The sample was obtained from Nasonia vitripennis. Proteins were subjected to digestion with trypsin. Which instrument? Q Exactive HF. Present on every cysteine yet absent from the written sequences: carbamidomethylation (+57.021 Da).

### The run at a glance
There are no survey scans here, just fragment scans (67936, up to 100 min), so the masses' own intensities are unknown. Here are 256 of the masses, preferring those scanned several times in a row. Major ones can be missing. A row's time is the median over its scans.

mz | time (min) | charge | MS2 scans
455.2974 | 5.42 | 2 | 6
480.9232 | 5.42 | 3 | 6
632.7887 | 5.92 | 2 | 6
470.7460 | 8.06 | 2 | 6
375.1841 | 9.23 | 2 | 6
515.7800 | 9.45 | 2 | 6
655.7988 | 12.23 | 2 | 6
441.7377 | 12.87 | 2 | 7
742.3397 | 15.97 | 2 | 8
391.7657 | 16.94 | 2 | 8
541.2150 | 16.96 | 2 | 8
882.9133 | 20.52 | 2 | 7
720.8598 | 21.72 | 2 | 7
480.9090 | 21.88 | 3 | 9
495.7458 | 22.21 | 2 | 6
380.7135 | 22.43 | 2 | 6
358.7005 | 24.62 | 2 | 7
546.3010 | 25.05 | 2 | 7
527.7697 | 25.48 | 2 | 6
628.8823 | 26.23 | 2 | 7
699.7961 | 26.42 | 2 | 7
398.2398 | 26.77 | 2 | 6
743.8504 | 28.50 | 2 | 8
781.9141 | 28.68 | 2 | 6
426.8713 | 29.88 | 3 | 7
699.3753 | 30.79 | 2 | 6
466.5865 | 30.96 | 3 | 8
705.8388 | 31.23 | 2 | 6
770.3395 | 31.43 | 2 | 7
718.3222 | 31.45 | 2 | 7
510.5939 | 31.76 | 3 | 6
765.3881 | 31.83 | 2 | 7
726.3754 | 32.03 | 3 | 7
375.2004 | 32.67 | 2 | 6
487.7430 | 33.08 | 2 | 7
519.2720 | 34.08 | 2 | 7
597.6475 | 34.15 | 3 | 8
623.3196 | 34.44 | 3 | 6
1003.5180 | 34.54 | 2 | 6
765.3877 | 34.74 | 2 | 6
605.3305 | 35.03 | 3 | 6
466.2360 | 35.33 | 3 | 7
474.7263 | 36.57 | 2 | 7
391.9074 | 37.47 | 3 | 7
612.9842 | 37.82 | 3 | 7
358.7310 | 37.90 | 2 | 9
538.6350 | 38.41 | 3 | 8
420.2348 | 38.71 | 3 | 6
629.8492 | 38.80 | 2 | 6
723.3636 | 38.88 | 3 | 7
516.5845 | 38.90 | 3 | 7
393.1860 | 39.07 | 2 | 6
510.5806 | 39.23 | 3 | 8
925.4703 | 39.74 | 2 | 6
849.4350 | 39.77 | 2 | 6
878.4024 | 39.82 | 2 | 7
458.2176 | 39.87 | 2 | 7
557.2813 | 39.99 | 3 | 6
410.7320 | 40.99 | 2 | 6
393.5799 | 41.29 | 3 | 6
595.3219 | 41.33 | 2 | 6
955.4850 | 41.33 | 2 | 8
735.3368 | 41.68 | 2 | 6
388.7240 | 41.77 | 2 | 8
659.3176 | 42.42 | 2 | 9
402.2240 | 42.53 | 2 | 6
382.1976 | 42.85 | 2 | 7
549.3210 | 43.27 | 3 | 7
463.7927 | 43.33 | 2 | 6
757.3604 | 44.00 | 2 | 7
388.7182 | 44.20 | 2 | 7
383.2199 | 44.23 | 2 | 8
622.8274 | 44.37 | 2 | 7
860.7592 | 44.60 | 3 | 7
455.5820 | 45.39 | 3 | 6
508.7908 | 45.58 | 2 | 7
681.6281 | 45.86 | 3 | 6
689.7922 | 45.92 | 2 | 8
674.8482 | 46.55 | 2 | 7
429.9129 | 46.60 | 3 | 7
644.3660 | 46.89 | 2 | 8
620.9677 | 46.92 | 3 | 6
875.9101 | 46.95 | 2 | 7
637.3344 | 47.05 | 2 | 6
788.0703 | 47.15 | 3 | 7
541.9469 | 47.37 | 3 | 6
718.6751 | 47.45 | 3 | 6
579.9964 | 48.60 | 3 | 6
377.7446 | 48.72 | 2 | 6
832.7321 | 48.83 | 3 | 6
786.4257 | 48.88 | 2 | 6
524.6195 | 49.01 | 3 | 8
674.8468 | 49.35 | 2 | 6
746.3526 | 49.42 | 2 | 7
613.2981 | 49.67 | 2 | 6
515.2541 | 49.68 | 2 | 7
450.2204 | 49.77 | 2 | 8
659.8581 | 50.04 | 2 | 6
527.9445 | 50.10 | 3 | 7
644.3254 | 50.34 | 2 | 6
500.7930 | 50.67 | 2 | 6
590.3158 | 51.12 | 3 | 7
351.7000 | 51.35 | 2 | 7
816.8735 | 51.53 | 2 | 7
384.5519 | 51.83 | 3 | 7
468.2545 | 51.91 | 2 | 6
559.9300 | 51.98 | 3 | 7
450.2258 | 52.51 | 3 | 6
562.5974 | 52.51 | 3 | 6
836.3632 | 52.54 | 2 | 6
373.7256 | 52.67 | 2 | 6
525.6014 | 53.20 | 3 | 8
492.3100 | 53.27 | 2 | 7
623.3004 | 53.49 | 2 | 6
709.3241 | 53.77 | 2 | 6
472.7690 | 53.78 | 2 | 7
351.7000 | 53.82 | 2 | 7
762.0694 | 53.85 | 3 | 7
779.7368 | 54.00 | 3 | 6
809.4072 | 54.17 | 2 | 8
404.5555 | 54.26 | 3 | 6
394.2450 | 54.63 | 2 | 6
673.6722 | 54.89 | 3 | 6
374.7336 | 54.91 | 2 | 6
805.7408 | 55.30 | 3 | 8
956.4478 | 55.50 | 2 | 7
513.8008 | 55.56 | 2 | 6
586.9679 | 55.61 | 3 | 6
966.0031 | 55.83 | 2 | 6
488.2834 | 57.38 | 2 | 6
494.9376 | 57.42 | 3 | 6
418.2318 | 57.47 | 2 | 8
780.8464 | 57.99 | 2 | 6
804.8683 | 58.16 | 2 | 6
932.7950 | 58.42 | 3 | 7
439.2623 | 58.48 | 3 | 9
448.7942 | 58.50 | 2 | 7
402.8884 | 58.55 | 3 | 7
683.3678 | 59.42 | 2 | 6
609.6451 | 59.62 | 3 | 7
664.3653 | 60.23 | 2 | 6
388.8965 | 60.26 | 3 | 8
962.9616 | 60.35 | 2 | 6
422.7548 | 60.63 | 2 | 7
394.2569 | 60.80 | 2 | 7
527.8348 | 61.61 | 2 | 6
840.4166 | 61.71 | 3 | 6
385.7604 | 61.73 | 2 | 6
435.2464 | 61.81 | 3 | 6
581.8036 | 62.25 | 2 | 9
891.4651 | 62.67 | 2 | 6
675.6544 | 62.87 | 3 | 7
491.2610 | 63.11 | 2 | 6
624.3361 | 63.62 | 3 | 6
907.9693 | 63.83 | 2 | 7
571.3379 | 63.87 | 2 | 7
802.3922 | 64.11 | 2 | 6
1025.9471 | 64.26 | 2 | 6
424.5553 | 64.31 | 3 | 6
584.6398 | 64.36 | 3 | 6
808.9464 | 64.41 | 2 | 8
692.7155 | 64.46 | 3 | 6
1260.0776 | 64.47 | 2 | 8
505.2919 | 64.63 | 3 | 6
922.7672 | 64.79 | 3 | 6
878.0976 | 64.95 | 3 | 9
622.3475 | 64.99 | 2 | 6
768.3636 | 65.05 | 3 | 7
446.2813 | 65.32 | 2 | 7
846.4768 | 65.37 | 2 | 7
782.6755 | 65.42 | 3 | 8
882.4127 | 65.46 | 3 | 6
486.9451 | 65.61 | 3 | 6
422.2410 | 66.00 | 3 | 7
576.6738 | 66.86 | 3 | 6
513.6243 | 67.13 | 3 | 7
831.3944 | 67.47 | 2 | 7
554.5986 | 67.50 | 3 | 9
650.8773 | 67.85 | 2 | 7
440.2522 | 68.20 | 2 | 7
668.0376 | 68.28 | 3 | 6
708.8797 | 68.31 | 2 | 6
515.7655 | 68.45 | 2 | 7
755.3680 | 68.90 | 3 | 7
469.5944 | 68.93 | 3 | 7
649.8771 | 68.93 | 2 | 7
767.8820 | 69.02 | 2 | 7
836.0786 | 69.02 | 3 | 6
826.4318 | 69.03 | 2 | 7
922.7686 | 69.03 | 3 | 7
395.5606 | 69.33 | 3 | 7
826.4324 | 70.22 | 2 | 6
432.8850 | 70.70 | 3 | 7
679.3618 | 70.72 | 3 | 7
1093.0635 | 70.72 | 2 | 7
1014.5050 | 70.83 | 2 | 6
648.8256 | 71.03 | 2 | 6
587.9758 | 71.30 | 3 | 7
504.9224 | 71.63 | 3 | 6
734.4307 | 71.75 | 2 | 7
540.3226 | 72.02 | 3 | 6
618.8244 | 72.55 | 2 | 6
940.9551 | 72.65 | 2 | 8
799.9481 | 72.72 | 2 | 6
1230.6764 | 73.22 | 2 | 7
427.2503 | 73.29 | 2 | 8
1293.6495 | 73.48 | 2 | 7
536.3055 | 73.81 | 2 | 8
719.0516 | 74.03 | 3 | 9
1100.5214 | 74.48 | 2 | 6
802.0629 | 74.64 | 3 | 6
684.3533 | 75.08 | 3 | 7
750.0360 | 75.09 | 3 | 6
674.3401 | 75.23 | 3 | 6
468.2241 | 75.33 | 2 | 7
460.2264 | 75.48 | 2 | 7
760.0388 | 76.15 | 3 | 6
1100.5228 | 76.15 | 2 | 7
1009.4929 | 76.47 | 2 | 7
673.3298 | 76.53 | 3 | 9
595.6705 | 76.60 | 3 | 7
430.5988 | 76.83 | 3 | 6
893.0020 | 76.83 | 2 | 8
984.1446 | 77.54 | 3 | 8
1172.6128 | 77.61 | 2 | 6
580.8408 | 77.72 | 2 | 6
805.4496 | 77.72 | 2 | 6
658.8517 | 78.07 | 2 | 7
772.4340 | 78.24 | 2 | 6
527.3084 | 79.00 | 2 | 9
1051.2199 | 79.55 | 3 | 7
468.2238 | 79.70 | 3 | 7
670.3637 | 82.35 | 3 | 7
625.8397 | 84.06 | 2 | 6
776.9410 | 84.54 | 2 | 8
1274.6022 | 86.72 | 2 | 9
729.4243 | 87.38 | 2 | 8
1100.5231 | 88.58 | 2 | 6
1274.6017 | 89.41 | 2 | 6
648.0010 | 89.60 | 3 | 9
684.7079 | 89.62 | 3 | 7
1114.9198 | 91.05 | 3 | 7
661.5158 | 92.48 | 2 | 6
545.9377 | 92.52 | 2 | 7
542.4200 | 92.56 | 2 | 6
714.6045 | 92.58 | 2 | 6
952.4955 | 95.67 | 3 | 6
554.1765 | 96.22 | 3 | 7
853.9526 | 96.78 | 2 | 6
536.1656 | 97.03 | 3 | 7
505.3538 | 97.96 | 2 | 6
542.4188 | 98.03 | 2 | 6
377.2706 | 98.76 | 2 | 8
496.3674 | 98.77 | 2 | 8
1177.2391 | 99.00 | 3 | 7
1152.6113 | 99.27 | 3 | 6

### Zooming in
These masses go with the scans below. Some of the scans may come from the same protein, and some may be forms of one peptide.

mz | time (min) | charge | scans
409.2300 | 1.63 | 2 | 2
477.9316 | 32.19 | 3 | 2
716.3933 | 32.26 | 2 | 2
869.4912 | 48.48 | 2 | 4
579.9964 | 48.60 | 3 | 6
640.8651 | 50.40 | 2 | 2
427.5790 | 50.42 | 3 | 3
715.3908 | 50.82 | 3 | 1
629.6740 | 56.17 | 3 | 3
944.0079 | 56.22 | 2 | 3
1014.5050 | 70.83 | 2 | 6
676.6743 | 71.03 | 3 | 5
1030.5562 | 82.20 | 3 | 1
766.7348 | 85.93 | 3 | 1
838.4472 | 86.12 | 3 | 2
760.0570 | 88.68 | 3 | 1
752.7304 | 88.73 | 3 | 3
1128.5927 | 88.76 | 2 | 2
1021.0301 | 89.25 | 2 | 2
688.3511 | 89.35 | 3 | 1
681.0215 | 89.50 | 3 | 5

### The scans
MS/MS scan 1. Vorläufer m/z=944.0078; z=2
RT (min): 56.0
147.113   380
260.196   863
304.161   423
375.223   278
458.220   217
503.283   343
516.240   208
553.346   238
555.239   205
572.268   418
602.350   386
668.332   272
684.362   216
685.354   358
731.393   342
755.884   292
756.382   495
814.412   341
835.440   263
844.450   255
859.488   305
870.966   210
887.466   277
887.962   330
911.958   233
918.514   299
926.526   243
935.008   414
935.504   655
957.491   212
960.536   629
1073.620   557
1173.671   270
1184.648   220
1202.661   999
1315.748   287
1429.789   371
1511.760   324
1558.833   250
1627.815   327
Peak assignments: 1202.66: y10; 260.20: y2; 935.50: precursor-H2O++ 13C; 960.54: y8; 1073.62: y9; 572.27: b5; 935.01: precursor-H2O++; 602.35: y5; 147.11: y1; 1429.79: y12; 685.35: b6; 503.28: y4; 731.39: y6; 814.41: b14++; 887.96: y15++ 13C; 1627.82: b14; 859.49: y7; 1315.75: y11; 375.22: y3; 887.47: y15++; 835.44: y14-NH3++; 1558.83: y13; 1184.65: y10-H2O; 458.22: b4; 684.36: b12-NH3++; 555.24: b5-NH3
Best hit: LSQENIELTKEVQDLK [0.99]

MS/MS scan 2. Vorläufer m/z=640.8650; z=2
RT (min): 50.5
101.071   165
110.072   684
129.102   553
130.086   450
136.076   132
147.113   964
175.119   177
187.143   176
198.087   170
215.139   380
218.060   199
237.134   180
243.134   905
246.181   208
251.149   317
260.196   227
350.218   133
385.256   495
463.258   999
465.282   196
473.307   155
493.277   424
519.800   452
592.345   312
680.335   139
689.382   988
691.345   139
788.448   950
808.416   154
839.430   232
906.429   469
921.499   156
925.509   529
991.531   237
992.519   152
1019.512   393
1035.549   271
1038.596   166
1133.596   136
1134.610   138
Peak assignments: 463.26: y8++; 689.38: y6; 147.11: y1; 788.45: y7; 243.13: b2; 110.07: Imm-H; 129.10: y1-H2O; 925.51: y8; 519.80: y9++; 130.09: y1-NH3; 493.28: b4; 215.14: a2; 251.15: int. IH; 592.35: b5; 1035.55: b9; 246.18: y2; 465.28: a4; 237.13: int. HV; 1038.60: y9; 921.50: b8; 473.31: y4; 808.42: b7; 1134.61: b10; 350.22: int. IHV
Best hit: LEIHVSELNVK [0.99]

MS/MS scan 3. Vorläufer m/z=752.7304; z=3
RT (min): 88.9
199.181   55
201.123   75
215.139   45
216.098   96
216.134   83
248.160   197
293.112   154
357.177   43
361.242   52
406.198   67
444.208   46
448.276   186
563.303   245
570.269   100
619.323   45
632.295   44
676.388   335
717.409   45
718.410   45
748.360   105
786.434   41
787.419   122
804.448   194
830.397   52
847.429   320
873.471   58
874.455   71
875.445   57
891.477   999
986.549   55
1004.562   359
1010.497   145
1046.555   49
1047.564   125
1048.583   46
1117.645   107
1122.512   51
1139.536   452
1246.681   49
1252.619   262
Peak assignments: 891.48: y8; 1139.54: b9; 1004.56: y9; 676.39: y6; 847.43: b7; 1252.62: b10; 563.30: y5; 248.16: y2; 804.45: y7; 448.28: y4; 293.11: int. YE; 1010.50: b8; 787.42: y7-NH3; 1117.65: y10; 748.36: b6; 570.27: b9++; 216.10: int. SQ; 216.13: b2; 201.12: int. LS; 874.46: y8-NH3; 406.20: int. YEL; 873.47: y8-H2O; 986.55: y9-H2O; 361.24: y3; 830.40: b7-NH3; 1122.51: b9-NH3; 1246.68: y11; 444.21: int. SQLD; 215.14: int. IT; 619.32: b5; 357.18: int. QEV; 786.43: y7-H2O
Best hit: SKFQQEVYELLSQLDSITK [0.99]

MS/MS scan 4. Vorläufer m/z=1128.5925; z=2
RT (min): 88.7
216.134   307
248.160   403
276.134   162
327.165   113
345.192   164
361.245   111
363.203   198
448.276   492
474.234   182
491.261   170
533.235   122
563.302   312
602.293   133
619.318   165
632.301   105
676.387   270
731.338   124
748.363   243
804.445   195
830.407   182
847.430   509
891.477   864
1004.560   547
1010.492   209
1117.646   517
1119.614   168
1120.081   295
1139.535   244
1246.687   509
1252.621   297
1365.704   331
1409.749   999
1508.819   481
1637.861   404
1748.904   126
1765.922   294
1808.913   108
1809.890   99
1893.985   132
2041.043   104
The same neutral mass as scan 3, at another charge and at about the same time. Recurring here: that scan's y4, y5, y6, y7, y8, y9, y10 and y11.
Peak assignments: 1409.75: y12; 891.48: y8; 1004.56: y9; 1117.65: y10; 1246.69: y11; 847.43: b7; 448.28: y4; 1508.82: y13; 1637.86: y14; 248.16: y2; 1365.70: b11; 563.30: y5; 216.13: b2; 1252.62: b10; 1120.08: precursor-NH3++; 1765.92: y15; 676.39: y6; 1139.54: b9; 748.36: b6; 1010.49: b8; 363.20: b3; 804.45: y7; 474.23: b4-NH3; 830.41: b7-NH3; 491.26: b4; 619.32: b5; 345.19: b3-H2O; 276.13: int. FQ; 602.29: b5-NH3; 1893.99: y16; 1748.90: y15-NH3; 731.34: b6-NH3; 533.24: int. FQQE; 361.25: y3; 1808.91: b15; 2041.04: y17
Best hit: SKFQQEVYELLSQLDSITK [0.99]

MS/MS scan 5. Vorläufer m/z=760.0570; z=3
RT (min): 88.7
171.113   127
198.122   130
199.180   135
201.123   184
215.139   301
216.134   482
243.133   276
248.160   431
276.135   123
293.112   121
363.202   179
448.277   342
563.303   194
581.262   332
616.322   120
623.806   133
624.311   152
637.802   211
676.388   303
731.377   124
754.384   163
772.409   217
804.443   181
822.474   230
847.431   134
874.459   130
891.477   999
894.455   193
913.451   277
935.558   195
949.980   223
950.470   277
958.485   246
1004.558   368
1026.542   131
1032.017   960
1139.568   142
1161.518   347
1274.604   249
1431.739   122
Against scan 4, the neutral mass is about 21.98 Da heavier. The peaks in common include scan 4's b7, y2, y4, y5, y6, y7, y8 and y9. Moved by the same mass: scan 4's b9 to 1161.52, b10 to 1274.60, y12 to 1431.74.
Peak assignments: 891.48: y8; 1032.02: y17++; 216.13: b2; 248.16: y2; 1004.56: y9; 1161.52: b9; 448.28: y4; 581.26: b9++; 676.39: y6; 215.14: int. IT; 1274.60: b10; 958.49: y16++; 637.80: b10++; 563.30: y5; 894.46: y15++; 201.12: int. LS; 804.44: y7; 363.20: b3; 754.38: precursor-NH3+++; 847.43: b7; 198.12: b2-H2O; 874.46: y8-NH3; 276.14: int. FQ; 1431.74: y12
Best hit: SKFQQEVYELLSQLDSITK with a sodium ion in place of a proton (+21.982 Da) (unlocalised) [0.90]

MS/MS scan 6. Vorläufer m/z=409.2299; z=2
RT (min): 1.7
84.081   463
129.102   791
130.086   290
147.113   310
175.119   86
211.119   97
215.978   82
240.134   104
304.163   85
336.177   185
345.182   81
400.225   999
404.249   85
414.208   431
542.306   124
Peak assignments: 400.23: precursor-H2O++; 129.10: y1-H2O; 84.08: Imm-K-NH3; 414.21: b4; 147.11: y1; 130.09: y1-NH3; 336.18: b6++; 542.31: b5; 211.12: b2-NH3; 404.25: y3
Best hit: ARADKEK [0.55]

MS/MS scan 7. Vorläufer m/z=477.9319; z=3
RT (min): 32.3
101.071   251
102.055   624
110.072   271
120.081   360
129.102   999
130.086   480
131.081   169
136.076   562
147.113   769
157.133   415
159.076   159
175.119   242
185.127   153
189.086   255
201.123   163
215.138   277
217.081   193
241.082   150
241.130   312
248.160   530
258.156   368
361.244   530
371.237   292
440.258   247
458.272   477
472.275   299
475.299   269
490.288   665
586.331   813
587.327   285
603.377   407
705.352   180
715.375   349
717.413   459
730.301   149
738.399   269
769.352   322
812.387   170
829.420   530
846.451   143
Peak assignments: 129.10: y1-H2O; 586.33: b5; 147.11: y1; 490.29: y4; 102.06: Imm-E; 248.16: y2; 829.42: b7; 361.24: y3; 130.09: y1-NH3; 458.27: b4; 717.41: y6; 603.38: y5; 258.16: b2; 715.38: b6; 241.13: b2-NH3; 472.28: y4-H2O; 371.24: b3; 215.14: int. LT; 101.07: Imm-Q; 440.26: b4-H2O; 812.39: b7-NH3; 201.12: int. LS; 846.45: y7
Best hit: TRLSQENIELTK [0.99]

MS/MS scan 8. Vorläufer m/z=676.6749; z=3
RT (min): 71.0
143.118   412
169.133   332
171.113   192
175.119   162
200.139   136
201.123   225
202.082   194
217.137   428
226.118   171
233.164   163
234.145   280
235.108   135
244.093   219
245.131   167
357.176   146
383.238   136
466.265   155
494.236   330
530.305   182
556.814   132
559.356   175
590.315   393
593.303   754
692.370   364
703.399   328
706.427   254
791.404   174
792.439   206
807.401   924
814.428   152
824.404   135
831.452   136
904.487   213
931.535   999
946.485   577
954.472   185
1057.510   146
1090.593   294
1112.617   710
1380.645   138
Peak assignments: 807.40: b7; 593.30: b5; 946.49: y8; 590.32: y5; 692.37: b6; 494.24: b4; 703.40: y6; 234.15: y2; 954.47: b8; 814.43: y7-NH3; 357.18: int. QEV; 1057.51: y9-NH3; 831.45: y7
Best hit: HQEVVVDFQDQIDQLSK [0.99]

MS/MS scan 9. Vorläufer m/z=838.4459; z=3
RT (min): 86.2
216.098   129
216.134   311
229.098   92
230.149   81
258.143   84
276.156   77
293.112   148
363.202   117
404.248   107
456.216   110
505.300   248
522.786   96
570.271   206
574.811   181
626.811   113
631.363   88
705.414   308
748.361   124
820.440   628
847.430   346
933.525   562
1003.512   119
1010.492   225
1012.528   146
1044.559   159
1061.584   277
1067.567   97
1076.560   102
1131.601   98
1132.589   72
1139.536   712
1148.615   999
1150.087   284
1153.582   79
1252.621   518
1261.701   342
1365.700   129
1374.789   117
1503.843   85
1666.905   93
Compared with scan 4, this peptide measures about 257.15 Da heavier. Recurring here: scan 4's b2, b3, b6, b7, b8, b9, b10 and b11. Shifted by that mass: scan 4's y2 to 505.30 (y4 here), y4 to 705.41 (y6 here), y5 to 820.44 (y7 here), y6 to 933.53 (y8 here), y7 to 1061.58 (y9 here).
Peak assignments: 1148.62: y10; 1139.54: b9; 820.44: y7; 933.53: y8; 1252.62: b10; 847.43: b7; 1261.70: y11; 216.13: b2; 705.41: y6; 1061.58: y9; 505.30: y4; 1010.49: b8; 570.27: b9++; 574.81: y10++; 1044.56: y9-NH3; 293.11: int. YE; 1365.70: b11; 216.10: int. SQ; 748.36: b6; 1003.51: y17-NH3++; 363.20: b3; 1374.79: y12; 626.81: b10++; 404.25: y3; 522.79: y9-NH3++; 258.14: y2-H2O; 230.15: int. TK; 276.16: y2
Best hit: SKFQQEVYELLSQLDSITKEK [0.99]

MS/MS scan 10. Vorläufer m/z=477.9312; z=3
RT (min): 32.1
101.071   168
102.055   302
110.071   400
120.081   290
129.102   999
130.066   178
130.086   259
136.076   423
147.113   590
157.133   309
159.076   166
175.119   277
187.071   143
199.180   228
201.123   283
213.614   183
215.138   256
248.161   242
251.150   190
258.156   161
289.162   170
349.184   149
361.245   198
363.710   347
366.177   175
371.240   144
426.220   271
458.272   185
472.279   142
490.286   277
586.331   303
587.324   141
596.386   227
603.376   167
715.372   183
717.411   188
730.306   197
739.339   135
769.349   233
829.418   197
Same precursor as scan 7 and at about the same time. Shared peaks include that scan's b6, b7, y1, y2, y3, y4, y5 and y6.
Peak assignments: 129.10: y1-H2O; 147.11: y1; 586.33: b5; 102.06: Imm-E; 490.29: y4; 130.09: y1-NH3; 248.16: y2; 361.25: y3; 829.42: b7; 717.41: y6; 458.27: b4; 715.37: b6; 101.07: Imm-Q; 603.38: y5; 258.16: b2; 349.18: b6-H2O++; 371.24: b3; 472.28: y4-H2O
Best hit: TRLSQENIELTK [0.99]

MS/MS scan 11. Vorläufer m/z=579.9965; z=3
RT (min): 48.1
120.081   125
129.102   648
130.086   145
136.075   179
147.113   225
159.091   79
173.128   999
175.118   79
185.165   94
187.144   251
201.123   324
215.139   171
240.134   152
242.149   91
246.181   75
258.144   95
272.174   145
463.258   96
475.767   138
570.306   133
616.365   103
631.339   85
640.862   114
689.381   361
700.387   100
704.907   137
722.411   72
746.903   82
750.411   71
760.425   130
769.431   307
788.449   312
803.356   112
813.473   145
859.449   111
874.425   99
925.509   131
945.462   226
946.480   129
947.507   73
Compared with scan 2, the neutral mass is about 457.25 Da heavier. Recurring here: that scan's y1, y2, y6, y7, y8 and y8++. Moved by the same mass: scan 2's b2 to 700.39 (b6 here).
Peak assignments: 173.13: a2; 129.10: y1-H2O; 689.38: y6; 201.12: b2; 788.45: y7; 769.43: y13++; 147.11: y1; 240.13: int. EK-H2O; 130.09: y1-NH3; 813.47: b7; 475.77: b8++; 704.91: y12++; 925.51: y8; 760.43: y13-H2O++; 640.86: y11++; 700.39: b6; 463.26: y8++; 258.14: int. EK; 746.90: b13++; 246.18: y2
Best hit: TVEKLEIHVSELNVK [0.99]

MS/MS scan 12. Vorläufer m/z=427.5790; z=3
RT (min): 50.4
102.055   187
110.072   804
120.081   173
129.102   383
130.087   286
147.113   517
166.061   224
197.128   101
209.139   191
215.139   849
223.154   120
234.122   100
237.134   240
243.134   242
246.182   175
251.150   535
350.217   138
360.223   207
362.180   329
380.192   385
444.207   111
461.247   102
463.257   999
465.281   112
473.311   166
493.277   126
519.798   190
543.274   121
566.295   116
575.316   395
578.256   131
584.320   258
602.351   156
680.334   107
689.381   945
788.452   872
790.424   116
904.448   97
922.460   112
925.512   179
The same neutral mass as scan 2, in a different charge state and at about the same time. Shared peaks include scan 2's y1, y2, y4, y6, y7, y8, y8++ and y9++.
Peak assignments: 463.26: y8++; 689.38: y6; 788.45: y7; 215.14: a2; 110.07: Imm-H; 251.15: int. IH; 147.11: y1; 575.32: y10-H2O++; 380.19: int. EIH; 129.10: y1-H2O; 362.18: int. EIH-H2O; 130.09: y1-NH3; 584.32: y10++; 243.13: b2; 237.13: int. HV; 360.22: y3; 209.14: int. HV-CO; 519.80: y9++; 102.06: Imm-E; 925.51: y8; 246.18: y2; 473.31: y4; 602.35: y5; 350.22: int. IHV; 493.28: b4; 223.15: int. IH-CO; 465.28: a4; 444.21: int. SELN
Best hit: LEIHVSELNVK [0.99]

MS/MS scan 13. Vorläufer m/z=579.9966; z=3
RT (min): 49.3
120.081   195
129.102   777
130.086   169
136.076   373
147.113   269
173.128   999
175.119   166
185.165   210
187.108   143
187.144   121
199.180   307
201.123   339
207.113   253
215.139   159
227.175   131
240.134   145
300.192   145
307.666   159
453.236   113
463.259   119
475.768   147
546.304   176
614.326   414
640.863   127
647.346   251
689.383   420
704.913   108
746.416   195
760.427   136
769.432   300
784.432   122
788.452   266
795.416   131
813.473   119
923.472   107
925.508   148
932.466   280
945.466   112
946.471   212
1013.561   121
The same precursor as scan 11. Recurring here: scan 11's y1, y6, y7, y8, y8++, y11++, y12++ and y13++.
Peak assignments: 173.13: a2; 129.10: y1-H2O; 689.38: y6; 201.12: b2; 769.43: y13++; 147.11: y1; 788.45: y7; 130.09: y1-NH3; 925.51: y8; 475.77: b8++; 760.43: y13-H2O++; 640.86: y11++; 813.47: b7; 463.26: y8++; 704.91: y12++
Best hit: TVEKLEIHVSELNVK [0.99]

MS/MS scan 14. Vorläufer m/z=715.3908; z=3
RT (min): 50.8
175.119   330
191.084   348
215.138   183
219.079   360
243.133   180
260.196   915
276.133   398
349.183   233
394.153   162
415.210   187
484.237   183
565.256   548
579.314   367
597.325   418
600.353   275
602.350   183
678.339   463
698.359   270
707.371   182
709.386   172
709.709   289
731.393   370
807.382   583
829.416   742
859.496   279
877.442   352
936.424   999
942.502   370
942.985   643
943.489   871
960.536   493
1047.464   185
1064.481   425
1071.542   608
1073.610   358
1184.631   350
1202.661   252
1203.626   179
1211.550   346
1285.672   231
Against scan 1, the neutral mass is about 257.15 Da heavier. Shared peaks include that scan's y2, y5, y6, y7, y8, y9 and y10. Shifted by that mass, divided by the ion's charge: scan 1's b5 to 829.42 (b7 here), b6 to 942.50 (b8 here), b14++ to 942.99 (b16++ here).
Peak assignments: 260.20: y2; 943.49: b16++ 13C; 829.42: b7; 942.99: b16++; 1071.54: b9; 960.54: y8; 942.50: b8; 731.39: y6; 1073.61: y9; 1184.63: b10; 709.71: precursor-NH3+++; 859.50: y7; 1202.66: y10; 349.18: b6-H2O++; 1285.67: b11; 415.21: b7++; 215.14: int. LT; 602.35: y5; 243.13: int. IE; 709.39: precursor-H2O+++
Best hit: TRLSQENIELTKEVQDLK [0.90]

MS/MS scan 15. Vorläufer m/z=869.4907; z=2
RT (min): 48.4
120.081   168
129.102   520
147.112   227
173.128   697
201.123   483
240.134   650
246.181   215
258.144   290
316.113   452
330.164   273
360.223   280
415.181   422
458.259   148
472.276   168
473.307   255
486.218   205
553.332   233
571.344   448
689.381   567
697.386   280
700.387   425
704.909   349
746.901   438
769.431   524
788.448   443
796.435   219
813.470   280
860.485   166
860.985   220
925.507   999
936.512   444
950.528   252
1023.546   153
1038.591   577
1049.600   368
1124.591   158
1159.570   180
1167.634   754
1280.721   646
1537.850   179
The same neutral mass as scan 11, at another charge and at about the same time. Recurring here: that scan's b13++, y1, y2, y6, y7, y8, y12++ and y13++.
Peak assignments: 925.51: y8; 1167.63: y10; 173.13: a2; 240.13: int. EK-H2O; 1280.72: y11; 1038.59: y9; 689.38: y6; 769.43: y13++; 129.10: y1-H2O; 201.12: b2; 571.34: b5; 788.45: y7; 746.90: b13++; 700.39: b6; 1049.60: b9; 704.91: y12++; 258.14: int. EK; 360.22: y3; 813.47: b7; 330.16: b3; 473.31: y4; 950.53: b8; 553.33: b5-H2O; 147.11: y1; 860.99: precursor-H2O++ 13C; 796.44: b14++; 246.18: y2; 1537.85: y13; 860.49: precursor-H2O++; 458.26: b4
Best hit: TVEKLEIHVSELNVK [0.99]

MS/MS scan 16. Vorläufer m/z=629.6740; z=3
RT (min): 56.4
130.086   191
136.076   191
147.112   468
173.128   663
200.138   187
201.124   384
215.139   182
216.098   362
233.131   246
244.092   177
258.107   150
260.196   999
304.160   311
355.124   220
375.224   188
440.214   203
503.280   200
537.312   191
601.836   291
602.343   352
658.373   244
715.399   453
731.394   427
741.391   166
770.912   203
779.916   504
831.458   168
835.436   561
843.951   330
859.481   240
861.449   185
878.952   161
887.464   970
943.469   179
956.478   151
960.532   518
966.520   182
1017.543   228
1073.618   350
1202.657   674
The same neutral mass as scan 1, in a different charge state and at about the same time. Shared peaks include that scan's y4, y5, y6, y7, y8, y9, y10 and y15++.
Peak assignments: 260.20: y2; 887.46: y15++; 1202.66: y10; 173.13: a2; 835.44: y14-NH3++; 960.53: y8; 779.92: y13++; 147.11: y1; 715.40: y12++; 731.39: y6; 201.12: b2; 216.10: int. SQ; 602.34: y5; 1073.62: y9; 843.95: y14++; 601.84: y10++; 658.37: y11++; 859.48: y7; 770.91: y13-H2O++; 440.21: b4-H2O; 503.28: y4; 537.31: y9++; 130.09: y1-NH3; 375.22: y3; 215.14: int. LT; 244.09: int. EN; 878.95: y15-NH3++; 258.11: int. QE
Best hit: LSQENIELTKEVQDLK [0.99]

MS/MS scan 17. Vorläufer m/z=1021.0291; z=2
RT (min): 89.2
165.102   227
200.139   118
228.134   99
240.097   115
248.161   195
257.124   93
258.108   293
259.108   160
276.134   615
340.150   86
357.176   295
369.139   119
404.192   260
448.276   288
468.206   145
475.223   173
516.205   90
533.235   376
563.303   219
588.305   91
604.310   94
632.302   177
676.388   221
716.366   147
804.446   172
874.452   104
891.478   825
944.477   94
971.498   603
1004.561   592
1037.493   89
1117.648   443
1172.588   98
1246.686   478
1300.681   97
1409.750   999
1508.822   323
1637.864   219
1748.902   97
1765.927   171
Compared with scan 3, this peptide measures about 215.13 Da lighter. Recurring here: scan 3's y4, y5, y6, y7, y8, y9, y10 and y11. Moved by the same mass: scan 3's b5 to 404.19 (b3 here), b6 to 533.24 (b4 here), b7 to 632.30 (b5 here), b10 to 1037.49 (b8 here).
Peak assignments: 1409.75: y12; 891.48: y8; 276.13: b2; 1004.56: y9; 1246.69: y11; 1117.65: y10; 533.24: b4; 1508.82: y13; 357.18: int. QEV; 258.11: int. QE; 448.28: y4; 404.19: b3; 676.39: y6; 1637.86: y14; 563.30: y5; 248.16: y2; 632.30: b5; 804.45: y7; 1765.93: y15; 259.11: b2-NH3; 240.10: int. QE-H2O; 874.45: y8-NH3; 1748.90: y15-NH3; 604.31: a5; 257.12: int. QQ; 516.21: b4-NH3; 1037.49: b8
Best hit: FQQEVYELLSQLDSITK [0.99]

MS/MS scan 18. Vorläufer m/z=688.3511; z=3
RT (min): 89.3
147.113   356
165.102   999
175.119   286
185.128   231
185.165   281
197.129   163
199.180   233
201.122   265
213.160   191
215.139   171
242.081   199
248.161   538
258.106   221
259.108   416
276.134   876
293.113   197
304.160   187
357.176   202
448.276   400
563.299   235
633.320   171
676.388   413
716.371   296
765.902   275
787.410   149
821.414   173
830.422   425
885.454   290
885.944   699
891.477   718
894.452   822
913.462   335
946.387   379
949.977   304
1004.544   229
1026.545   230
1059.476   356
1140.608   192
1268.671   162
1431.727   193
Against scan 17, the neutral mass is about 21.99 Da heavier. The peaks in common include scan 17's b2, y2, y4, y5, y6 and y8. Shifted by that mass: that scan's b8 to 1059.48, y11 to 1268.67, y12 to 1431.73.
Peak assignments: 276.13: b2; 894.45: y15++; 891.48: y8; 885.94: y15-NH3++; 248.16: y2; 830.42: y14++; 259.11: b2-NH3; 676.39: y6; 448.28: y4; 946.39: b7; 147.11: y1; 1059.48: b8; 949.98: y16-NH3++; 716.37: y12++; 885.45: y15-H2O++; 765.90: y13++; 201.12: int. LS; 563.30: y5; 258.11: int. QE; 357.18: int. QEV; 1431.73: y12; 821.41: y14-H2O++; 215.14: int. IT; 197.13: int. IT-H2O; 1268.67: y11; 787.41: y7-NH3
Best hit: FQQEVYELLSQLDSITK, carrying a sodium ion in place of a proton (+21.982 Da) at an undetermined site [0.90]

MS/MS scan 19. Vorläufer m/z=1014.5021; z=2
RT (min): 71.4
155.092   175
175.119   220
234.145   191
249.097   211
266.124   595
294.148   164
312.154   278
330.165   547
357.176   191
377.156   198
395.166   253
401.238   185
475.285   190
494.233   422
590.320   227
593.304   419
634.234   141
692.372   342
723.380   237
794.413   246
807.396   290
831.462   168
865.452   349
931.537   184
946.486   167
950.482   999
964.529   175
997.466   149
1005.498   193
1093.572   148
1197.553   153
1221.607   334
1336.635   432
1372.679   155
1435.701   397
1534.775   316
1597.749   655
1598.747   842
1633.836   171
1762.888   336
Same neutral mass as scan 8, at another charge and at about the same time. The peaks in common include scan 8's b4, b5, b6, b7, y2, y5, y7 and y8.
Peak assignments: 266.12: b2; 1336.64: y11; 494.23: b4; 593.30: b5; 1435.70: y12; 692.37: b6; 1762.89: y15; 1221.61: y10; 1534.78: y13; 807.40: b7; 395.17: b3; 590.32: y5; 249.10: b2-NH3; 377.16: b3-H2O; 1005.50: precursor-H2O++; 234.15: y2; 357.18: int. QEV; 475.29: y4; 1633.84: y14; 831.46: y7; 946.49: y8; 1197.55: b10
Best hit: HQEVVVDFQDQIDQLSK [0.99]
Probable co-eluting peptide: ITDVPEDYEVAAGATATFR (2+), giving 175.12: y1; 330.17: b3; 723.38: y7; 794.41: y8; 865.45: y9; 1597.75: y15

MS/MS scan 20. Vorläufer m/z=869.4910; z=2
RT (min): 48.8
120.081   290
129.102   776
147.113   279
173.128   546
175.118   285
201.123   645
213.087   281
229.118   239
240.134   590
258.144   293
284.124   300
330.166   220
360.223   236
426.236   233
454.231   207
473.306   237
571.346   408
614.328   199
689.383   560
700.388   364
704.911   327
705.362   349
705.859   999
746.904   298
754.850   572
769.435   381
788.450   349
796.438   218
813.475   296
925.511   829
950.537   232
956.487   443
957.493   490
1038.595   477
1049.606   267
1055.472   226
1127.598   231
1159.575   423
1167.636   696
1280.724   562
The same neutral mass as scan 11, in a different charge state. Recurring here: scan 11's b7, b13++, y1, y6, y7, y8, y12++ and y13++.
Peak assignments: 925.51: y8; 129.10: y1-H2O; 1167.64: y10; 201.12: b2; 240.13: int. EK-H2O; 1280.72: y11; 689.38: y6; 173.13: a2; 1038.60: y9; 571.35: b5; 769.44: y13++; 700.39: b6; 788.45: y7; 704.91: y12++; 746.90: b13++; 813.48: b7; 258.14: int. EK; 147.11: y1; 1049.61: b9; 229.12: int. VE; 473.31: y4; 360.22: y3; 950.54: b8; 330.17: b3; 796.44: b14++
Best hit: TVEKLEIHVSELNVK [0.99]

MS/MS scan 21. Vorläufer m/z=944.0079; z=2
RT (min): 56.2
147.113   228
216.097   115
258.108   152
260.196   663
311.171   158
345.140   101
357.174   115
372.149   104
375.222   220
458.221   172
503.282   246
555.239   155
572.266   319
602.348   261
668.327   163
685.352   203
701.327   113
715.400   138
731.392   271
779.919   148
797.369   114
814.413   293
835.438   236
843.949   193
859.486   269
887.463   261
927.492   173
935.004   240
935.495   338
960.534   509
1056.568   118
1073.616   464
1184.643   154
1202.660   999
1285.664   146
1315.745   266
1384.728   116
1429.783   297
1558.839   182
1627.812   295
The same precursor as scan 1 and at about the same time. The peaks in common include that scan's y7, y8, y9, y10, y11, y12, y13 and y15++.
Peak assignments: 1202.66: y10; 260.20: y2; 960.53: y8; 1073.62: y9; 935.50: precursor-NH3++; 572.27: b5; 1429.78: y12; 1627.81: b14; 814.41: b14++; 731.39: y6; 859.49: y7; 1315.75: y11; 887.46: y15++; 602.35: y5; 503.28: y4; 935.00: precursor-H2O++; 835.44: y14-NH3++; 147.11: y1; 375.22: y3; 685.35: b6; 843.95: y14++; 1558.84: y13; 458.22: b4; 668.33: b6-NH3; 311.17: b3-H2O; 555.24: b5-NH3; 1184.64: y10-H2O; 258.11: int. QE; 779.92: y13++; 1285.66: b11; 715.40: y12++; 1384.73: b12; 216.10: int. SQ; 357.17: int. ENI; 797.37: b7-NH3; 372.15: int. QEN; 345.14: int. SQE
Best hit: LSQENIELTKEVQDLK [0.99]

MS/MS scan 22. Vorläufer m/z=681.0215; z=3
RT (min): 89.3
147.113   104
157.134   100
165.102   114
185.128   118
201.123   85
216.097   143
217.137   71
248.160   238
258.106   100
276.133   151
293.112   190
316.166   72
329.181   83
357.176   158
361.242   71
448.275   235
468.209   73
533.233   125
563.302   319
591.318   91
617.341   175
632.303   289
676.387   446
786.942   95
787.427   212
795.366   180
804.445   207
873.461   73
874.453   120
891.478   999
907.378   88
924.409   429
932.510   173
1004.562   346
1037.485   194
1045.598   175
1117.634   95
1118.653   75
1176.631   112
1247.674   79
Same neutral mass as scan 17, in a different charge state and at about the same time. Shared peaks include that scan's b8, y2, y4, y5, y6, y7, y8 and y9.
Peak assignments: 891.48: y8; 676.39: y6; 924.41: b7; 1004.56: y9; 563.30: y5; 632.30: b5; 248.16: y2; 448.28: y4; 804.45: y7; 1037.49: b8; 293.11: int. YE; 795.37: b6; 357.18: int. QEV; 276.13: b2; 216.10: int. SQ; 533.23: b4; 874.45: y8-NH3; 147.11: y1; 258.11: int. QE; 907.38: b7-NH3; 201.12: int. LS; 329.18: int. LSQ; 873.46: y8-H2O; 361.24: y3
Best hit: FQQEVYELLSQLDSITK [0.99]

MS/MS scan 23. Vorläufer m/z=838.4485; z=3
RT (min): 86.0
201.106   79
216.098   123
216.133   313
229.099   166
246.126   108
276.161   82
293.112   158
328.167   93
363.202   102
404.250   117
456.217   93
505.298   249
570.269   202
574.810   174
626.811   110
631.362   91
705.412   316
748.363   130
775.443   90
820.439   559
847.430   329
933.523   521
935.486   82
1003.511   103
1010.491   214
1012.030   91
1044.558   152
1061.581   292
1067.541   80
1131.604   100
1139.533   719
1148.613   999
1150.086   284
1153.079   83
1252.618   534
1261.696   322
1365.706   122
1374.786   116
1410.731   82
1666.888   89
Same precursor as scan 9 and at about the same time. Shared peaks include that scan's y6, y7, y8, y9, y10, y10++, y11 and y12.
Peak assignments: 1148.61: y10; 1139.53: b9; 820.44: y7; 1252.62: b10; 933.52: y8; 847.43: b7; 1261.70: y11; 705.41: y6; 216.13: b2; 1061.58: y9; 505.30: y4; 1010.49: b8; 570.27: b9++; 574.81: y10++; 293.11: int. YE; 1044.56: y9-NH3; 748.36: b6; 216.10: int. SQ; 1365.71: b11; 404.25: y3; 1374.79: y12; 626.81: b10++; 1003.51: y17-NH3++; 363.20: b3; 1012.03: y17++; 1666.89: y14; 1067.54: y18-NH3++
Best hit: SKFQQEVYELLSQLDSITKEK [0.90]

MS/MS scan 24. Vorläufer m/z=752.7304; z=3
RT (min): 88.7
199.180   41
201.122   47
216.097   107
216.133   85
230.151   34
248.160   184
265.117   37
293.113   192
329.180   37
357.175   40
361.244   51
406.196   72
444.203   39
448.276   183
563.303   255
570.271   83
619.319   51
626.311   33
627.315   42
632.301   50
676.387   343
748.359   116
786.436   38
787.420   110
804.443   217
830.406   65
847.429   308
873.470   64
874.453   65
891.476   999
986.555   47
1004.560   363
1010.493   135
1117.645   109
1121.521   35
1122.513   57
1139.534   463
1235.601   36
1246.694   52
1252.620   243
Same precursor as scan 3 and at about the same time. Shared peaks include scan 3's y4, y5, y6, y7, y8, y9, y10 and y11.
Peak assignments: 891.48: y8; 1139.53: b9; 1004.56: y9; 676.39: y6; 847.43: b7; 563.30: y5; 1252.62: b10; 804.44: y7; 293.11: int. YE; 248.16: y2; 448.28: y4; 1010.49: b8; 748.36: b6; 787.42: y7-NH3; 1117.65: y10; 216.10: int. SQ; 216.13: b2; 570.27: b9++; 406.20: int. YEL; 874.45: y8-NH3; 830.41: b7-NH3; 873.47: y8-H2O; 1122.51: b9-NH3; 1246.69: y11; 619.32: b5; 361.24: y3; 986.56: y9-H2O; 201.12: int. LS; 357.18: int. QEV; 786.44: y7-H2O; 329.18: int. LSQ; 265.12: int. YE-CO; 1235.60: b10-NH3; 1121.52: b9-H2O; 230.15: y2-H2O
Best hit: SKFQQEVYELLSQLDSITK [0.99]

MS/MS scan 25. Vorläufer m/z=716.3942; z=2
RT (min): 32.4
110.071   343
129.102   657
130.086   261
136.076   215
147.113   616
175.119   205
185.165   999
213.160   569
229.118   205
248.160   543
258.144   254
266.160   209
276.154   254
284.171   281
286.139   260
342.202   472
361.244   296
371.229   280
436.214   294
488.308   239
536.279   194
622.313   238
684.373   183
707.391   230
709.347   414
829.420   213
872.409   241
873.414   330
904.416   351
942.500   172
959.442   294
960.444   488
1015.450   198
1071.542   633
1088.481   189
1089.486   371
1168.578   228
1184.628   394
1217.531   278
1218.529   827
The same neutral mass as scan 7, at another charge and at about the same time. The peaks in common include scan 7's b7, y1, y2 and y3.
Peak assignments: 129.10: y1-H2O; 1071.54: b9; 147.11: y1; 248.16: y2; 1184.63: b10; 361.24: y3; 130.09: y1-NH3; 707.39: precursor-H2O++; 829.42: b7; 536.28: b9++; 942.50: b8
Best hit: TRLSQENIELTK [0.90]
Probable co-eluting peptide: LVEESYSSVSSSR (2+), giving 175.12: y1; 213.16: b2; 342.20: b3; 436.21: y4; 622.31: y6; 709.35: y7; 872.41: y8; 959.44: y9; 1088.48: y10; 1217.53: y11

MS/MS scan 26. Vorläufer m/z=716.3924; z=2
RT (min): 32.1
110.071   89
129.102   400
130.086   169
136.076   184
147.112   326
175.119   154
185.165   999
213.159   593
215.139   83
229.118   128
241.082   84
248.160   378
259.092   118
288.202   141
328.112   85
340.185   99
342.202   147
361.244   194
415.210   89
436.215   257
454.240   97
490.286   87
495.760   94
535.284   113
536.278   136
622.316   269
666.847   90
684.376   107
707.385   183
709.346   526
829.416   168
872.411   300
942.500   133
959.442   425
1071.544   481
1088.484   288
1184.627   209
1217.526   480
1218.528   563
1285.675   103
The same neutral mass as scan 10, at another charge and at about the same time. The peaks in common include that scan's b7, y1, y2, y3 and y4.
Peak assignments: 1071.54: b9; 129.10: y1-H2O; 248.16: y2; 147.11: y1; 1184.63: b10; 361.24: y3; 707.39: precursor-H2O++; 130.09: y1-NH3; 829.42: b7; 536.28: b9++; 942.50: b8; 1285.68: b11; 415.21: b7++; 490.29: y4
Best hit: TRLSQENIELTK [0.90]
Probable co-eluting peptide: LVEESYSSVSSSR (2+), giving 175.12: y1; 213.16: b2; 342.20: b3; 436.22: y4; 535.28: y5; 622.32: y6; 709.35: y7; 872.41: y8; 959.44: y9; 1088.48: y10; 1217.53: y11

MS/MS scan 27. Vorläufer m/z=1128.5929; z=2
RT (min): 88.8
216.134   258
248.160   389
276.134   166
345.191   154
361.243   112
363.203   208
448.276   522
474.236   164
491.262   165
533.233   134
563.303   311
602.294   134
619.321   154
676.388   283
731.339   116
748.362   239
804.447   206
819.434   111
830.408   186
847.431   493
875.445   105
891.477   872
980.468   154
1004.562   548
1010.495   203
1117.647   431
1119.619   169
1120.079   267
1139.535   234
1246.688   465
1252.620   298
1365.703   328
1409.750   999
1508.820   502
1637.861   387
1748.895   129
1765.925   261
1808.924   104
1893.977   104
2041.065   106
The same precursor as scan 4 and at about the same time. Recurring here: that scan's y10, y11, y12, y13, y14, y15, y16 and y17.
Peak assignments: 1409.75: y12; 891.48: y8; 1004.56: y9; 448.28: y4; 1508.82: y13; 847.43: b7; 1246.69: y11; 1117.65: y10; 248.16: y2; 1637.86: y14; 1365.70: b11; 563.30: y5; 1252.62: b10; 676.39: y6; 1120.08: precursor-NH3++; 1765.93: y15; 216.13: b2; 748.36: b6; 1139.54: b9; 363.20: b3; 804.45: y7; 1010.50: b8; 830.41: b7-NH3; 276.13: int. FQ; 491.26: b4; 474.24: b4-NH3; 619.32: b5; 345.19: b3-H2O; 533.23: int. FQQE; 602.29: b5-NH3; 1748.90: y15-NH3; 731.34: b6-NH3; 361.24: y3; 819.43: y14++; 2041.07: y17; 1893.98: y16
Best hit: SKFQQEVYELLSQLDSITK [0.99]

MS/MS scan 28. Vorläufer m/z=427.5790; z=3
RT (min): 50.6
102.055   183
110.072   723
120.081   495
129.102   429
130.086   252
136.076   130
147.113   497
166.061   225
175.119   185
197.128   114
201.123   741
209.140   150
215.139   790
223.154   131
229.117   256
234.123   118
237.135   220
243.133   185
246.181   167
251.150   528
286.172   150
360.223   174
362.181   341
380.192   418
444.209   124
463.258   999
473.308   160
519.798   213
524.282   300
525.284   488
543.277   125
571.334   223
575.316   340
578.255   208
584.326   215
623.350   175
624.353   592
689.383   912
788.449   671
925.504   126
Same precursor as scan 12 and at about the same time. The peaks in common include scan 12's y3, y4, y6, y7, y8, y8++, y9++ and y10++.
Peak assignments: 463.26: y8++; 689.38: y6; 215.14: a2; 110.07: Imm-H; 788.45: y7; 251.15: int. IH; 147.11: y1; 129.10: y1-H2O; 380.19: int. EIH; 362.18: int. EIH-H2O; 575.32: y10-H2O++; 130.09: y1-NH3; 237.14: int. HV; 584.33: y10++; 519.80: y9++; 243.13: b2; 102.06: Imm-E; 360.22: y3; 246.18: y2; 473.31: y4; 209.14: int. HV-CO; 223.15: int. IH-CO; 925.50: y8; 444.21: int. SELN
Best hit: LEIHVSELNVK [0.99]

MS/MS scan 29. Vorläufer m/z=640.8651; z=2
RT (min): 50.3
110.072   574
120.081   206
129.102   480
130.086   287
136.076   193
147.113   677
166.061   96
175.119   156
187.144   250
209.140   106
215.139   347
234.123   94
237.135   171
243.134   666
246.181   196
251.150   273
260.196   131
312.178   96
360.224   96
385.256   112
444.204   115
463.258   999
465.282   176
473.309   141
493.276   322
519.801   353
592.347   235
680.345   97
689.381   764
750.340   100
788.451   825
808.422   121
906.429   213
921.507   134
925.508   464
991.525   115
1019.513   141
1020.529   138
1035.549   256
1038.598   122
The same precursor as scan 2 and at about the same time. The peaks in common include that scan's y2, y4, y6, y7, y8, y8++, y9 and y9++.
Peak assignments: 463.26: y8++; 788.45: y7; 689.38: y6; 147.11: y1; 243.13: b2; 110.07: Imm-H; 129.10: y1-H2O; 925.51: y8; 519.80: y9++; 215.14: a2; 493.28: b4; 130.09: y1-NH3; 251.15: int. IH; 1035.55: b9; 592.35: b5; 246.18: y2; 465.28: a4; 237.14: int. HV; 473.31: y4; 921.51: b8; 1038.60: y9; 808.42: b7; 209.14: int. HV-CO; 360.22: y3
Best hit: LEIHVSELNVK [0.99]

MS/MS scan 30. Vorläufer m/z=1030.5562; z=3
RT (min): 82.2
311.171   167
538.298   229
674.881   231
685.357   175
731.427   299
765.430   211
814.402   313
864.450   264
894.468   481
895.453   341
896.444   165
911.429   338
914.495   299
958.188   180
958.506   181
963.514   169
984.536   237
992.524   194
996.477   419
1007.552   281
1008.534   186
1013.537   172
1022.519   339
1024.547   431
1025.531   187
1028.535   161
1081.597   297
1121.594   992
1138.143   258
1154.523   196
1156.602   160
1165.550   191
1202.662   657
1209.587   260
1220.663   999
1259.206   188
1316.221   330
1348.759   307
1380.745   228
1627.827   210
Peak assignments: 1220.66: y10; 1121.59: y9; 1202.66: y20++; 894.47: y7; 1024.55: precursor-NH3+++; 1316.22: y22++; 814.40: b7; 1348.76: y11; 731.43: y12++; 1081.60: y18++; 1007.55: y8; 1138.14: y19++; 984.54: b17++; 674.88: y11++; 538.30: y4; 1380.75: y23++; 765.43: y6; 1627.83: b14; 992.52: y25+++; 1259.21: y21++; 958.51: y16-NH3++; 685.36: b6; 963.51: y24+++; 311.17: b3-H2O; 1028.54: b9
Best hit: LSQENIELTKEVQDLKVNIENISYLR via the M+1 peak [0.99]

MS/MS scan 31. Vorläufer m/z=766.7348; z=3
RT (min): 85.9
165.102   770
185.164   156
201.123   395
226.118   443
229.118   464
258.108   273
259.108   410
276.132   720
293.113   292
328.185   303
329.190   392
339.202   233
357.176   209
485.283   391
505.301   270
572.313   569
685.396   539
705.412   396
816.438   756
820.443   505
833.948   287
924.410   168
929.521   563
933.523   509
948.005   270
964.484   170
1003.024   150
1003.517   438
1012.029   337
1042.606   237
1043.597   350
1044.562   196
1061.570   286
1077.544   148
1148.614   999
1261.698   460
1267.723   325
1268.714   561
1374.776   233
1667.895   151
Against scan 9, the neutral mass is about 215.13 Da lighter. Recurring here: that scan's y4, y6, y7, y8, y9, y10, y11 and y12. Moved by the same mass: that scan's b9 to 924.41 (b7 here).
Peak assignments: 1148.61: y10; 276.13: b2; 933.52: y8; 820.44: y7; 1261.70: y11; 1003.52: b17-NH3++; 259.11: b2-NH3; 705.41: y6; 201.12: int. LS; 1012.03: b17++; 293.11: int. YE; 833.95: y14++; 1061.57: y9; 258.11: int. QE; 948.01: y16++; 505.30: y4; 1374.78: y12; 357.18: int. QEV; 1044.56: y9-NH3; 924.41: b7; 1003.02: b17-H2O++
Best hit: FQQEVYELLSQLDSITKEK [0.99]
Probable co-eluting peptide: EVVLSAGSIATPQILMLSGVGPR (3+), giving 229.12: b2; 328.19: b3; 329.19: y3; 485.28: y5; 572.31: y6; 685.40: y7; 816.44: y8; 929.52: y9; 1042.61: y10; 1267.72: y12

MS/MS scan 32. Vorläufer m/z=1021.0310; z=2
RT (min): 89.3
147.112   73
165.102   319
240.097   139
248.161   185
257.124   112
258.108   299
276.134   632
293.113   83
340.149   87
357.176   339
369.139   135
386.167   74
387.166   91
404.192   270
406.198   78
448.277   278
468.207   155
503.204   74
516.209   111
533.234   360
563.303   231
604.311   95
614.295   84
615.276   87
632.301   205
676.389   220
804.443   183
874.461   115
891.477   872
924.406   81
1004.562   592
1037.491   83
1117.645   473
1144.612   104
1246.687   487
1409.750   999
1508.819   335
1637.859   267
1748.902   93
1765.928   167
Same precursor as scan 17 and at about the same time. The peaks in common include that scan's y8, y9, y10, y11, y12, y13, y14 and y15.
Peak assignments: 1409.75: y12; 891.48: y8; 276.13: b2; 1004.56: y9; 1246.69: y11; 1117.65: y10; 533.23: b4; 357.18: int. QEV; 1508.82: y13; 258.11: int. QE; 448.28: y4; 404.19: b3; 1637.86: y14; 563.30: y5; 676.39: y6; 632.30: b5; 248.16: y2; 804.44: y7; 1765.93: y15; 240.10: int. QE-H2O; 257.12: int. QQ; 516.21: b4-NH3; 604.31: a5; 1748.90: y15-NH3; 387.17: b3-NH3; 615.28: b5-NH3; 614.30: b5-H2O; 293.11: int. YE; 1037.49: b8; 924.41: b7; 406.20: int. YEL; 386.17: int. QQE; 147.11: y1
Best hit: FQQEVYELLSQLDSITK [0.99]

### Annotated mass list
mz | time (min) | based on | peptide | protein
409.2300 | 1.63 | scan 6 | ARADKEK (uncertain) | Paramyosin (A0A7M7H8N9), if the peptide is right
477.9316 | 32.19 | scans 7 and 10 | TRLSQENIELTK | Paramyosin (A0A7M7H8N9)
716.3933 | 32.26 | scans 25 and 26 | TRLSQENIELTK | Paramyosin (A0A7M7H8N9)
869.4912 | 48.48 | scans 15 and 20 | TVEKLEIHVSELNVK | Paramyosin (A0A7M7H8N9)
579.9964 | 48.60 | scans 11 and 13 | TVEKLEIHVSELNVK | Paramyosin (A0A7M7H8N9)
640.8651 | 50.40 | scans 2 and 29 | LEIHVSELNVK | Paramyosin (A0A7M7H8N9)
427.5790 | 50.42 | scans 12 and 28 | LEIHVSELNVK | Paramyosin (A0A7M7H8N9)
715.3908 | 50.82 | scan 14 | TRLSQENIELTKEVQDLK | Paramyosin (A0A7M7H8N9)
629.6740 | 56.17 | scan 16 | LSQENIELTKEVQDLK | Paramyosin (A0A7M7H8N9)
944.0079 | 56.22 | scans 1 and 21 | LSQENIELTKEVQDLK | Paramyosin (A0A7M7H8N9)
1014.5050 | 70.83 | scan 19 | HQEVVVDFQDQIDQLSK | Paramyosin (A0A7M7H8N9)
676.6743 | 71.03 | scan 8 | HQEVVVDFQDQIDQLSK | Paramyosin (A0A7M7H8N9)
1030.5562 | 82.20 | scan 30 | LSQENIELTKEVQDLKVNIENISYLR via the M+1 peak | Paramyosin (A0A7M7H8N9)
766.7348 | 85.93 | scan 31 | FQQEVYELLSQLDSITKEK | Paramyosin (A0A7M7H8N9)
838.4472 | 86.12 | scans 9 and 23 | SKFQQEVYELLSQLDSITKEK | Paramyosin (A0A7M7H8N9)
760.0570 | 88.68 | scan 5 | SKFQQEVYELLSQLDSITK + a sodium ion in place of a proton (+21.982 Da) (site open) | Paramyosin (A0A7M7H8N9)
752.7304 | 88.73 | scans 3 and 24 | SKFQQEVYELLSQLDSITK | Paramyosin (A0A7M7H8N9)
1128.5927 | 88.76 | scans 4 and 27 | SKFQQEVYELLSQLDSITK | Paramyosin (A0A7M7H8N9)
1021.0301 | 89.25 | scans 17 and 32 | FQQEVYELLSQLDSITK | Paramyosin (A0A7M7H8N9)
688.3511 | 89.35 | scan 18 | FQQEVYELLSQLDSITK + a sodium ion in place of a proton (+21.982 Da) (site open) | Paramyosin (A0A7M7H8N9)
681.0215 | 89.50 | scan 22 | FQQEVYELLSQLDSITK | Paramyosin (A0A7M7H8N9)

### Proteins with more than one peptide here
- Scans 1, 2, 3, 4, 5, 7, 8, 9, 10, 11, 12, 13, 14, 15, 16, 17, 18, 19, 20, 21, 22, 23, 24, 25, 26, 27, 28, 29, 30, 31 and 32: 11 peptides of Paramyosin (100114679, A0A7M7H8N9). These scans cover residues 124-140, 150-170, 176-190 and 206-233 of its 877 residues. Scan 6 may belong here too.